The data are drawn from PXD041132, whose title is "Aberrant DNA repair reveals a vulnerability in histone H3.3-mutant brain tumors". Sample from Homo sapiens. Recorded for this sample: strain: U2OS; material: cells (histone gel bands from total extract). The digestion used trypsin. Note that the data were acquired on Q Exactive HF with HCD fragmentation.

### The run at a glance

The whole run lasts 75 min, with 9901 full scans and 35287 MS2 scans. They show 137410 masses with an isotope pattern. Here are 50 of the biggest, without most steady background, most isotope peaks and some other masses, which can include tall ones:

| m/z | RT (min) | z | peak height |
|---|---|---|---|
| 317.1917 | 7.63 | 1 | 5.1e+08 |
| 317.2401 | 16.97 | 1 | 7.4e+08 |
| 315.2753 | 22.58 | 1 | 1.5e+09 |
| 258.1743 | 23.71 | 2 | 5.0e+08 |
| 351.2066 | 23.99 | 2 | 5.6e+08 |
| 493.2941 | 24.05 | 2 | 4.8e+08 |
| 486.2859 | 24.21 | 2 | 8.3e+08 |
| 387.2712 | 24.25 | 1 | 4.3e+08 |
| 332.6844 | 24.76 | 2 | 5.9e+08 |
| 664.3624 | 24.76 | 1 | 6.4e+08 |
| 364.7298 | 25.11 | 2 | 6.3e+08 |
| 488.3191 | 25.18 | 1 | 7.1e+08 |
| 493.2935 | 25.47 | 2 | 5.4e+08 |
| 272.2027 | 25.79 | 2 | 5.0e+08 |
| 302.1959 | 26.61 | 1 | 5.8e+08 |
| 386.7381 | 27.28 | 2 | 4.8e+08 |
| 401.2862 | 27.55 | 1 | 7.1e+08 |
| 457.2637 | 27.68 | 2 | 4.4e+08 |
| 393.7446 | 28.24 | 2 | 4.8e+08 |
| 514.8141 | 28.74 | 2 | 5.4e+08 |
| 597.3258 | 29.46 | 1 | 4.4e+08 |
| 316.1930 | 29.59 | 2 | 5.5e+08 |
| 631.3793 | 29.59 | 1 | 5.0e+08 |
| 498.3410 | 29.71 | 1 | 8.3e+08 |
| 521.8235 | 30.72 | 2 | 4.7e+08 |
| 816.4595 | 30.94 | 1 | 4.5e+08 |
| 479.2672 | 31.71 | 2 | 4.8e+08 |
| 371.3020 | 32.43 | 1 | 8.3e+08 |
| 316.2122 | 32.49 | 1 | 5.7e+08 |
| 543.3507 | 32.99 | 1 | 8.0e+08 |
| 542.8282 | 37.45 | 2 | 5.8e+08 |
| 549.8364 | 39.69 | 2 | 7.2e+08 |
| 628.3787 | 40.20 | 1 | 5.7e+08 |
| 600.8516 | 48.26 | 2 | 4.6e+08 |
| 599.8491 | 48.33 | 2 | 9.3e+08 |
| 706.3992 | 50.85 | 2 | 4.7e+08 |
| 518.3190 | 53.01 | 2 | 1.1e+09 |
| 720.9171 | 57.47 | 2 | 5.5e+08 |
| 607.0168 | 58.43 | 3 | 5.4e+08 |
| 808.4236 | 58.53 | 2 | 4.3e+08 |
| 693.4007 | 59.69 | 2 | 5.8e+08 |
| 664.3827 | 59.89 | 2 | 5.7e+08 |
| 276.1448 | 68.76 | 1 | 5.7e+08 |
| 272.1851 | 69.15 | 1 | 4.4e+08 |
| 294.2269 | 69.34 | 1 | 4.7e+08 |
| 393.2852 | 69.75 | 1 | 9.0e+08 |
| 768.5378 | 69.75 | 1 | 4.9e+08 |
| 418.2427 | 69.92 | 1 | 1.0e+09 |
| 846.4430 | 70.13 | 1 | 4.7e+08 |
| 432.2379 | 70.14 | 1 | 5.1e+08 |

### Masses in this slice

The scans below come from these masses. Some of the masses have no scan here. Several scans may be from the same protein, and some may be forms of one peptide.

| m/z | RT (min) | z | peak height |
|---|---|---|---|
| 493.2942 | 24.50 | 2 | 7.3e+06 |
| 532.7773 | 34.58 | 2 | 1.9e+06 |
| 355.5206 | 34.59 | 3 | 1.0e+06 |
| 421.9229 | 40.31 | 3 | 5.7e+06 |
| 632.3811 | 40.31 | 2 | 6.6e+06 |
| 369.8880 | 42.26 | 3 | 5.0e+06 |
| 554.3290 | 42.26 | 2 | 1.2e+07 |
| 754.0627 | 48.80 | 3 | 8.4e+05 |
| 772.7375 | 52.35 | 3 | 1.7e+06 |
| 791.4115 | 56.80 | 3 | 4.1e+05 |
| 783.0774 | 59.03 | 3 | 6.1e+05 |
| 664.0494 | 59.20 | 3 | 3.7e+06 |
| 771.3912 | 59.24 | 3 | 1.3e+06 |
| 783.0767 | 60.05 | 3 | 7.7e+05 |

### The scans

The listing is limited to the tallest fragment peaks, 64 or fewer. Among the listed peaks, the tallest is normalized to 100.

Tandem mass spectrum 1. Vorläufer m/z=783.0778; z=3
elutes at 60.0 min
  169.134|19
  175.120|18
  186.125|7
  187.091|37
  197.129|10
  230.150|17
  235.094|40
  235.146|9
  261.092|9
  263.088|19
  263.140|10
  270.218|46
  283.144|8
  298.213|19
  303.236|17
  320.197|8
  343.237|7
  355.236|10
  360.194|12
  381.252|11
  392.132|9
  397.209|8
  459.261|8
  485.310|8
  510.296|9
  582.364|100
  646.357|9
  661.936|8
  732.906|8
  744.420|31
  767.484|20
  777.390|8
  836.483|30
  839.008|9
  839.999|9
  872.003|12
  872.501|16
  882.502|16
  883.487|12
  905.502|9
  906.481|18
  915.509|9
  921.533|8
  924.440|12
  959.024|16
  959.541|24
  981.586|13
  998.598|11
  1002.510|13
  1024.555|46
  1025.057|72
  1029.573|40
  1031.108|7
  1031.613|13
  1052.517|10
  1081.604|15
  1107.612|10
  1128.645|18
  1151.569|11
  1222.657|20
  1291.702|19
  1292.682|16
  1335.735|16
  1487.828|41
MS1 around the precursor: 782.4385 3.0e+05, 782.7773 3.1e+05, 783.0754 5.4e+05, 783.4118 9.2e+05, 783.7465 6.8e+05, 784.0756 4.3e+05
Potential peptides: {"MMENGIK[Propionyl]PVYVFDGKPPQLK": 0.90}
Source protein: Flap endonuclease 1 (FEN1, P39748)
Peak labels: 235.094 is a2 | 263.088 is b2 | 355.236 is int(GIK[Propionyl]) | 360.194 is int(PVY) | 381.252 is int(K[Propionyl]PV) | 392.132 is b3 | 459.261 is int(PVYV) | 485.310 is y4 | 582.364 is y5 | 646.357 is y11(2+) | 744.420 is y13(2+) | 767.484 is y7 | 836.483 is y14(2+) | 882.502 is y8 | 921.533 is y16(2+) | 1029.573 is y9 | 1128.645 is y10 | 1291.702 is y11 | 1487.828 is y13

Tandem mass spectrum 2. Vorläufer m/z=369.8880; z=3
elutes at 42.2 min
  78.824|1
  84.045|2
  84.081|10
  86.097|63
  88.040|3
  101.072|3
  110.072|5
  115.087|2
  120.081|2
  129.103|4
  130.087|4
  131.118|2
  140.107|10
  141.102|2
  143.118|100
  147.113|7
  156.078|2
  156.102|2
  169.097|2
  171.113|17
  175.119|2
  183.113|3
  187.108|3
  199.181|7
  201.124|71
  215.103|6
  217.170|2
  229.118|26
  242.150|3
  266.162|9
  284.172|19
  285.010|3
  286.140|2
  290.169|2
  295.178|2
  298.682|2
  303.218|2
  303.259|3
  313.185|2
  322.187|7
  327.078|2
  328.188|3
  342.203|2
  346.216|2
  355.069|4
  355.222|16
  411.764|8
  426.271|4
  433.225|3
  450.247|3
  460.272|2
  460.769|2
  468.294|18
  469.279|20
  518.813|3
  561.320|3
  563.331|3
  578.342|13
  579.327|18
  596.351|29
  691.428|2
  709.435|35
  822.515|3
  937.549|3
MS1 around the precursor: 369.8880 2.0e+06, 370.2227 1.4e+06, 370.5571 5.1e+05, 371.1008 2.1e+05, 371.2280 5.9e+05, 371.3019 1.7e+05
Potential peptides: {"AVDLIQK[Propionyl]HK": 0.90}
Source protein: Flap endonuclease 1 (FEN1, P39748)
Peak labels: 84.045 is imm(Q-NH3) | 84.081 is imm(K-NH3) | 86.097 is imm(L/I) | 88.040 is imm(D) | 101.072 is imm(Q) | 110.072 is imm(H) | 129.103 is y1-H2O | 130.087 is y1-NH3 | 143.118 is a2 | 147.113 is y1 | 171.113 is b2 | 187.108 is int(VD-CO) | 201.124 is int(DL-CO) | 215.103 is int(VD) | 229.118 is int(DL) | 242.150 is int(IQ) | 266.162 is y2-H2O | 284.172 is y2 | 286.140 is b3 | 290.169 is y4-NH3(2+) | 298.682 is y4(2+) | 313.185 is y7(3+) | 322.187 is int(K[Propionyl]H) | 328.188 is int(VDL) | 342.203 is int(DLI) | 355.222 is y5(2+) | 411.764 is y6(2+) | 426.271 is int(IQK[Propionyl]) | 450.247 is int(QK[Propionyl]H) | 460.272 is y7-H2O(2+) | 460.769 is y7-NH3(2+) | 468.294 is y3 | 469.279 is y7(2+) | 518.813 is y8(2+) | 563.331 is int(IQK[Propionyl]H) | 578.342 is y4-H2O | 579.327 is y4-NH3 | 596.351 is y4 | 709.435 is y5 | 822.515 is y6 | 937.549 is y7

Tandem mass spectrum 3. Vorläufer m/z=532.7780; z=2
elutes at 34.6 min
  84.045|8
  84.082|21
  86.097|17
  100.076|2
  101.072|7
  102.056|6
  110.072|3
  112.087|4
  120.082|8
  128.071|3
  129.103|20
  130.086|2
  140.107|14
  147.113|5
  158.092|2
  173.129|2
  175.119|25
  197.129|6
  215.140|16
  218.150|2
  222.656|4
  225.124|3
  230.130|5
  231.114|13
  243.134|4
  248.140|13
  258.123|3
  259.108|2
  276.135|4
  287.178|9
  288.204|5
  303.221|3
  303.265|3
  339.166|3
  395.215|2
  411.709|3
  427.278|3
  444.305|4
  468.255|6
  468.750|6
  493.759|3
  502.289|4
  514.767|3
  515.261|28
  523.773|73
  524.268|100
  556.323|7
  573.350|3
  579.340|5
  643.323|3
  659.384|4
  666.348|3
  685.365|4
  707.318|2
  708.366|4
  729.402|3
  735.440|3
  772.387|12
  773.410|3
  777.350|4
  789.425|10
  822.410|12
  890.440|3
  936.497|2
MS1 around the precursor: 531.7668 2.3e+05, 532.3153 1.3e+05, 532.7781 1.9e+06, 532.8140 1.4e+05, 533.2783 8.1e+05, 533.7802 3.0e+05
Potential peptides: {"QFSEERIR": 0.99}
Source protein: Flap endonuclease 1 (FEN1, P39748)
Peak labels: 84.045 is imm(E-H2O) | 86.097 is imm(L/I) | 101.072 is a1 | 102.056 is imm(E) | 112.087 is imm(R-NH3) | 120.082 is imm(F) | 158.092 is y1-NH3 | 175.119 is y1 | 248.140 is a2 | 258.123 is b2-H2O | 259.108 is b2-NH3 | 276.135 is b2 | 287.178 is y4(2+) | 288.204 is y2 | 395.215 is y6(2+) | 427.278 is y3-NH3 | 444.305 is y3 | 468.750 is y7(2+) | 523.773 is p-H2O(2+) | 524.268 is p-NH3(2+) | 556.323 is y4-NH3 | 573.350 is y4 | 685.365 is y5-NH3 | 777.350 is b6 | 789.425 is y6 | 890.440 is b7 | 936.497 is y7

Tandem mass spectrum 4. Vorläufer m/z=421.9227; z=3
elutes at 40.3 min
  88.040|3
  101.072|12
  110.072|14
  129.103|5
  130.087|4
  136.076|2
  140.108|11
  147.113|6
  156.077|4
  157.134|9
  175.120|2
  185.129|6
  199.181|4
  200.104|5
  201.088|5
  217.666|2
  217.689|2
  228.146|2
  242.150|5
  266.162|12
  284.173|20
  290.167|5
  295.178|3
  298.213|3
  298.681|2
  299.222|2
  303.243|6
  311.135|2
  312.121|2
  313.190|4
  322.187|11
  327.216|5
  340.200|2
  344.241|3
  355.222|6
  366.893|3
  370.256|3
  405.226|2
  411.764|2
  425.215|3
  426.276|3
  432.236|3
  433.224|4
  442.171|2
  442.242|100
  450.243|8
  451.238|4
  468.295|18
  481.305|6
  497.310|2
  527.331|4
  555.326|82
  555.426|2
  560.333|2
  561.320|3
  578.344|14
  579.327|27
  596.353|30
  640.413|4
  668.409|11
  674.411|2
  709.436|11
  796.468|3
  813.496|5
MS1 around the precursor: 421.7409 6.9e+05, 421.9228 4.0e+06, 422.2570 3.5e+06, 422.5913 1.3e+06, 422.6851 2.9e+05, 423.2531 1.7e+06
Relative to scan 2, this peptide measures about 156.10 Da heavier. The peaks in common include scan 2's y2, y3, y4, y4(2+), y5, y5(2+), y6(2+) and y7(3+). Shifted by that mass: scan 2's b2 to 327.216 (b3 here), b3 to 442.242 (b4 here).
Potential peptides: {"RAVDLIQK[Propionyl]HK": 0.90}
Source protein: Flap endonuclease 1 (FEN1, P39748)
Peak labels: 88.040 is imm(D) | 101.072 is imm(Q) | 110.072 is imm(H) | 129.103 is y1-H2O | 130.087 is y1-NH3 | 147.113 is y1 | 228.146 is b2 | 242.150 is int(IQ) | 266.162 is y2-H2O | 284.173 is y2 | 290.167 is y4-NH3(2+) | 298.681 is y4(2+) | 299.222 is a3 | 313.190 is y7(3+) | 322.187 is int(K[Propionyl]H) | 327.216 is b3 | 355.222 is y5(2+) | 411.764 is y6(2+) | 425.215 is b4-NH3 | 442.242 is b4 | 468.295 is y3 | 527.331 is a5 | 555.326 is b5 | 578.344 is y4-H2O | 579.327 is y4-NH3 | 596.353 is y4 | 640.413 is a6 | 668.409 is b6 | 709.436 is y5 | 796.468 is b7

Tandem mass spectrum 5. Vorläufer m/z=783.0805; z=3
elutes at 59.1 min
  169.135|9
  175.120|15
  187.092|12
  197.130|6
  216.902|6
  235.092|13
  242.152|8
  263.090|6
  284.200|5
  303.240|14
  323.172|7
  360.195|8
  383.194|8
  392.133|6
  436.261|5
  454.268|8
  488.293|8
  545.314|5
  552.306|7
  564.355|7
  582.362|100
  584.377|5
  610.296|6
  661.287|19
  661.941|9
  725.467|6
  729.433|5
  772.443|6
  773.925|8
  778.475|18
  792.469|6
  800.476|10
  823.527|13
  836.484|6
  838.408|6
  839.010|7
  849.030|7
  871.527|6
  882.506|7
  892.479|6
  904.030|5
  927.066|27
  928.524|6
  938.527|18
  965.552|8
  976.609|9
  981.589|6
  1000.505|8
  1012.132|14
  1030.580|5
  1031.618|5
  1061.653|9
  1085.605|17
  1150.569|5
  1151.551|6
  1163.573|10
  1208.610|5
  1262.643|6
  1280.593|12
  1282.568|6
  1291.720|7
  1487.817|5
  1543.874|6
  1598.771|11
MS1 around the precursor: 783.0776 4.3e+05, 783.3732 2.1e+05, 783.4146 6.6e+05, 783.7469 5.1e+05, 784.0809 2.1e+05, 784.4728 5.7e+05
Potential peptides: {"MMENGIKPVYVFDGK[Propionyl]PPQLK": 0.40}
Source protein: Flap endonuclease 1 (FEN1, P39748), if the peptide is right
Peak labels: 235.092 is a2 | 263.090 is b2 | 323.172 is int(PPQ) | 360.195 is int(PVY) | 392.133 is b3 | 436.261 is int(GK[Propionyl]PP) | 488.293 is int(KPVY) | 582.362 is y5 | 772.443 is y13(2+) | 836.484 is y14(2+) | 938.527 is y8 | 1000.505 is b9 | 1085.605 is y9 | 1163.573 is b10 | 1262.643 is b11 | 1543.874 is y13

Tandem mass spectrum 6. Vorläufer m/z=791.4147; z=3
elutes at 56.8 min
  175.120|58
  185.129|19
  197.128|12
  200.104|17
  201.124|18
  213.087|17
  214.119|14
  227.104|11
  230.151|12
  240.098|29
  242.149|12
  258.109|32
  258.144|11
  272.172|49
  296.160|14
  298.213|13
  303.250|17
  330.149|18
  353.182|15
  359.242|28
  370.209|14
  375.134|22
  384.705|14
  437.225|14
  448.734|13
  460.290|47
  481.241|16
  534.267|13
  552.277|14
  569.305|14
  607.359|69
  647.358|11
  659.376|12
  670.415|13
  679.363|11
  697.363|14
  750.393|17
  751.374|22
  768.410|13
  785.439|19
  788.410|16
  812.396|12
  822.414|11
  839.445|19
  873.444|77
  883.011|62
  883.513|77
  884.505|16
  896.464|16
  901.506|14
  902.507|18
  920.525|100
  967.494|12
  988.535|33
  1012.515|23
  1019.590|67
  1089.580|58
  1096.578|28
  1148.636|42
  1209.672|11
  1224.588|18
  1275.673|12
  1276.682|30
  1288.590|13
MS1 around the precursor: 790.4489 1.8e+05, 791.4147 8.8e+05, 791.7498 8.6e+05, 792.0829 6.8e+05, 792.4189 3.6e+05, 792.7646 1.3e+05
Potential peptides: {"QLQQAQAAGAEQEVEK[Propionyl]FTK[Propionyl]R": 0.90}
Source protein: Flap endonuclease 1 (FEN1, P39748)
Peak labels: 175.120 is y1 | 200.104 is int(QA) | 240.098 is int(EQ-H2O) | 242.149 is b2 | 258.109 is int(EQ) | 353.182 is b3-NH3 | 359.242 is y2 | 370.209 is b3 | 460.290 is y3 | 481.241 is b4-NH3 | 552.277 is b5-NH3 | 569.305 is b5 | 607.359 is y4 | 679.363 is b6-H2O | 697.363 is b6 | 750.393 is b7-H2O | 751.374 is b7-NH3 | 768.410 is b7 | 822.414 is b8-NH3 | 839.445 is b8 | 896.464 is b9 | 902.507 is y6-H2O | 920.525 is y6 | 967.494 is b10 | 1019.590 is y7 | 1148.636 is y8 | 1224.588 is b12 | 1276.682 is y9

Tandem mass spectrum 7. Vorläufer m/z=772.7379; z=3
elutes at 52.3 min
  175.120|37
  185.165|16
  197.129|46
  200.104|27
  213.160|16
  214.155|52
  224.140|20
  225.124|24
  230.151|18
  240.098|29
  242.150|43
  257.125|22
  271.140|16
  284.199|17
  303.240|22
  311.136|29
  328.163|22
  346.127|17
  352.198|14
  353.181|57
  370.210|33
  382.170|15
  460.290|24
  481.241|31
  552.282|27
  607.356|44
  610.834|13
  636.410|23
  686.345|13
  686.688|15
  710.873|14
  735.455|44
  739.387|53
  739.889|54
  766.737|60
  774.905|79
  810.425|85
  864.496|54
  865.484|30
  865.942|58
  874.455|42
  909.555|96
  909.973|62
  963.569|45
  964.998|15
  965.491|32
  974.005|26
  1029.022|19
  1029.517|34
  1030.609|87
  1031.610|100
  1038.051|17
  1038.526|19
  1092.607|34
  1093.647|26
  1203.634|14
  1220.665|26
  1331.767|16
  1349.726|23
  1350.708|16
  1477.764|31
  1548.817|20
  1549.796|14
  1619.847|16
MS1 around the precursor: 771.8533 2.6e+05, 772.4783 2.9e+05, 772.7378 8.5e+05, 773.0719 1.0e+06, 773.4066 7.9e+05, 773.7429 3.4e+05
Relative to scan 6, this peptide measures about 56.03 Da lighter. The peaks in common include that scan's b2, b3, y1, y3 and y4. Moved by the same mass: that scan's y6 to 864.496, y7 to 963.569, y8 to 1092.607, y9 to 1220.665.
Potential peptides: {"QLQQAQAAGAEQEVEKFTK[Propionyl]R": 0.90}
Source protein: Flap endonuclease 1 (FEN1, P39748)
Peak labels: 175.120 is y1 | 200.104 is int(QA) | 214.155 is a2 | 224.140 is b2-H2O | 225.124 is b2-NH3 | 242.150 is b2 | 257.125 is int(QQ) | 271.140 is int(AQA) | 328.163 is int(QQA) | 352.198 is b3-H2O | 353.181 is b3-NH3 | 370.210 is b3 | 460.290 is y3 | 481.241 is b4-NH3 | 552.282 is b5-NH3 | 607.356 is y4 | 610.834 is y9(2+) | 710.873 is y11(2+) | 735.455 is y5 | 739.387 is y12(2+) | 739.889 is y12(2+) M+1 | 766.737 is p-H2O(3+) | 774.905 is y13(2+) | 810.425 is y14(2+) | 864.496 is y6 | 865.942 is y15-NH3(2+) | 874.455 is y15(2+) | 909.973 is y16(2+) | 963.569 is y7 | 964.998 is y17-H2O(2+) | 965.491 is y17-NH3(2+) | 974.005 is y17(2+) | 1029.022 is y18-H2O(2+) | 1029.517 is y18-NH3(2+) | 1092.607 is y8 | 1203.634 is y9-NH3 | 1220.665 is y9 | 1477.764 is y12 | 1548.817 is y13 | 1619.847 is y14

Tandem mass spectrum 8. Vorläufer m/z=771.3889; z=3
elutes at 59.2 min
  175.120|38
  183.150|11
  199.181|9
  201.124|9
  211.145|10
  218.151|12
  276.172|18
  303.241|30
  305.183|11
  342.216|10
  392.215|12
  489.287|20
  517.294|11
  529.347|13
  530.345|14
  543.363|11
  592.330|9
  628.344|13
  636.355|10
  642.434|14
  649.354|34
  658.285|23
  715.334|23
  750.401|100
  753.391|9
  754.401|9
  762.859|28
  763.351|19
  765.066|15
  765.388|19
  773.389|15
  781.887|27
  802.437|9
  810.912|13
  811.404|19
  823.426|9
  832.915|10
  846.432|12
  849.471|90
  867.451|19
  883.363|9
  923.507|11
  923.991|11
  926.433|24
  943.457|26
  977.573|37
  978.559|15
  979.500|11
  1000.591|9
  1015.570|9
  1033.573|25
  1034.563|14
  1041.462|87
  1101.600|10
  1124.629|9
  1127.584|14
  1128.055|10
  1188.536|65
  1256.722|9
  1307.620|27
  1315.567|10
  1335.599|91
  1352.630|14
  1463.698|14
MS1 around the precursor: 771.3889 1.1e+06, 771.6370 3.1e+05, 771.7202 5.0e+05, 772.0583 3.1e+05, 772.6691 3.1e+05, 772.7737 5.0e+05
Potential peptides: {"[Gln->pyro-Glu]-QGSTQGRLDDFFKVTGSLSSAK": 0.99}
Source protein: Flap endonuclease 1 (FEN1, P39748)
Peak labels: 201.124 is y2-NH3 | 218.151 is y2 | 276.172 is int(FK) | 305.183 is y3 | 392.215 is y4 | 489.287 is y10(2+) | 592.330 is y6 | 636.355 is y12(2+) | 649.354 is y7 | 750.401 is y8 | 765.388 is p-H2O(3+) | 781.887 is b14(2+) | 811.404 is b8 | 849.471 is y9 | 926.433 is b9 | 977.573 is y10 | 1041.462 is b10 | 1124.629 is y11 | 1188.536 is b11 | 1335.599 is b12 | 1463.698 is b13

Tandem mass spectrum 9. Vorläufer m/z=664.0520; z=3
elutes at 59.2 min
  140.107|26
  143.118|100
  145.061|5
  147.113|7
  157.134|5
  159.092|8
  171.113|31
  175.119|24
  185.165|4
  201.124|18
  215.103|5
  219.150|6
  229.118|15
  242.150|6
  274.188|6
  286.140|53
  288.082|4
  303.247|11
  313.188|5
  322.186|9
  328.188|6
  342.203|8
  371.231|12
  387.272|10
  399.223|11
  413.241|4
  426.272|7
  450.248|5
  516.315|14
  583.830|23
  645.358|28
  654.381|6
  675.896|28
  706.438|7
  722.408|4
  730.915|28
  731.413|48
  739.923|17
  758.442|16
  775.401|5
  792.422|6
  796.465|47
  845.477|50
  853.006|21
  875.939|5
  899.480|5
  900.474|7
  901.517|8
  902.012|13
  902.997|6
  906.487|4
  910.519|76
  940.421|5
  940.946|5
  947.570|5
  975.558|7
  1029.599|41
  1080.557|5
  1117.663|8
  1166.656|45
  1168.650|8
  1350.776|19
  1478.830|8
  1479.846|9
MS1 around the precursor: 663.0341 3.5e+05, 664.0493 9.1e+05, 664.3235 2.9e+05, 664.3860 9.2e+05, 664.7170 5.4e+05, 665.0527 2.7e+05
Against scan 2, the neutral mass is about 882.49 Da heavier. Shared peaks include scan 2's b2 and b3. Shifted by that mass, divided by the ion's charge: that scan's y1 to 1029.599 (y8 here), y2 to 1166.656 (y9 here), y3 to 1350.776 (y10 here), y4 to 1478.830 (y11 here), y4(2+) to 739.923 (y11(2+) here).
Potential peptides: {"AVDLIQK[Propionyl]HK[Propionyl]SIEEIVR": 0.90}
Source protein: Flap endonuclease 1 (FEN1, P39748)
Peak labels: 143.118 is a2 | 171.113 is b2 | 175.119 is y1 | 201.124 is int(SI) | 215.103 is int(VD) | 229.118 is int(DL) | 242.150 is int(IQ) | 274.188 is y2 | 286.140 is b3 | 313.188 is int(QK[Propionyl]) | 322.186 is int(K[Propionyl]H) | 328.188 is int(VDL) | 342.203 is int(DLI) | 371.231 is a4 | 387.272 is y3 | 399.223 is b4 | 426.272 is int(IQK[Propionyl]) | 450.248 is int(QK[Propionyl]H) | 516.315 is y4 | 583.830 is y9(2+) | 645.358 is y5 | 675.896 is y10(2+) | 730.915 is y11-H2O(2+) | 731.413 is y11-NH3(2+) | 739.923 is y11(2+) | 758.442 is y6 | 796.465 is y12(2+) | 845.477 is y7 | 853.006 is y13(2+) | 901.517 is y14-H2O(2+) | 902.012 is y14-NH3(2+) | 910.519 is y14(2+) | 1029.599 is y8 | 1166.656 is y9 | 1350.776 is y10 | 1478.830 is y11

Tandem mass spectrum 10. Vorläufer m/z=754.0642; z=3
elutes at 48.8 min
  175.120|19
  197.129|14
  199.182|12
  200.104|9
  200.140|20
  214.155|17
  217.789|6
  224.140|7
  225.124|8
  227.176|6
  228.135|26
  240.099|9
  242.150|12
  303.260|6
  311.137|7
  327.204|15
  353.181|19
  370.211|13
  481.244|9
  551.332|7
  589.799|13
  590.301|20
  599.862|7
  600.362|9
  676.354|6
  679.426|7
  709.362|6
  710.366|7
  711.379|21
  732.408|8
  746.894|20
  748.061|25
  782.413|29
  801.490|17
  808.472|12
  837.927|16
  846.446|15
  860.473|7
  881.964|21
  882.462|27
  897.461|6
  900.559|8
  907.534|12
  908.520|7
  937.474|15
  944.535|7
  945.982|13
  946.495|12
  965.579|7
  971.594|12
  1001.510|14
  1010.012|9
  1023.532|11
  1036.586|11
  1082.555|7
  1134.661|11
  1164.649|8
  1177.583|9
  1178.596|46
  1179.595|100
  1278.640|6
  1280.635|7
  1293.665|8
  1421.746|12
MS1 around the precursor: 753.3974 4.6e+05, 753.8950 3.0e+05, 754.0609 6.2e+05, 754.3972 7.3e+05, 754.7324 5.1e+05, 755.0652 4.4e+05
Relative to scan 7, this peptide measures about 56.02 Da lighter. Recurring here: scan 7's b2, b3 and y1. Shifted by that mass: that scan's y4 to 551.332, y5 to 679.426, y6 to 808.472, y7 to 907.534, y8 to 1036.586.
Potential peptides: {"QLQQAQAAGAEQEVEKFTKR": 0.99}
Source protein: Flap endonuclease 1 (FEN1, P39748)
Peak labels: 175.120 is y1 | 200.104 is int(QA) | 214.155 is a2 | 224.140 is b2-H2O | 225.124 is b2-NH3 | 242.150 is b2 | 353.181 is b3-NH3 | 370.211 is b3 | 481.244 is b4-NH3 | 551.332 is y4 | 679.426 is y5 | 711.379 is y12(2+) | 746.894 is y13(2+) | 748.061 is p-H2O(3+) | 782.413 is y14(2+) | 808.472 is y6 | 837.927 is y15-NH3(2+) | 846.446 is y15(2+) | 881.964 is y16(2+) | 882.462 is y16(2+) M+1 | 907.534 is y7 | 937.474 is y17-NH3(2+) | 945.982 is y17(2+) | 1001.510 is y18-NH3(2+) | 1010.012 is y18(2+) | 1036.586 is y8 | 1164.649 is y9 | 1293.665 is y10 | 1421.746 is y12

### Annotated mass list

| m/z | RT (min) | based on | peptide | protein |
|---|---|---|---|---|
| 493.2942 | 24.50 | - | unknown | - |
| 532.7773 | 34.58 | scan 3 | QFSEERIR | FEN1 |
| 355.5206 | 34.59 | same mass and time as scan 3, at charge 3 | QFSEERIR | FEN1 |
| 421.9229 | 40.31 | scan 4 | RAVDLIQK[Propionyl]HK | FEN1 |
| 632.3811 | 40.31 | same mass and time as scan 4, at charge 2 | RAVDLIQK[Propionyl]HK | FEN1 |
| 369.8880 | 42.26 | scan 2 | AVDLIQK[Propionyl]HK | FEN1 |
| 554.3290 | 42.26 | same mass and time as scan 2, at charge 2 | AVDLIQK[Propionyl]HK | FEN1 |
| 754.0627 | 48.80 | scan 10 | QLQQAQAAGAEQEVEKFTKR | FEN1 |
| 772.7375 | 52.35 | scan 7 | QLQQAQAAGAEQEVEKFTK[Propionyl]R | FEN1 |
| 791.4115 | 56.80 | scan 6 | QLQQAQAAGAEQEVEK[Propionyl]FTK[Propionyl]R | FEN1 |
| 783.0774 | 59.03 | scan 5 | MMENGIKPVYVFDGK[Propionyl]PPQLK (only a guess) | FEN1, if the peptide is right |
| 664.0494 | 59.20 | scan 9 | AVDLIQK[Propionyl]HK[Propionyl]SIEEIVR | FEN1 |
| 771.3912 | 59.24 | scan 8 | [Gln->pyro-Glu]-QGSTQGRLDDFFKVTGSLSSAK | FEN1 |
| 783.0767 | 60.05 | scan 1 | MMENGIK[Propionyl]PVYVFDGKPPQLK | FEN1 |

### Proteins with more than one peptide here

- Scans 1, 2, 3, 4, 6, 7, 8, 9 and 10: 7 peptides of Flap endonuclease 1 (FEN1, P39748). These scans cover residues 74-93, 110-129, 245-261, 315-322 and 333-354 of its 380 residues. Scan 5 may belong here too.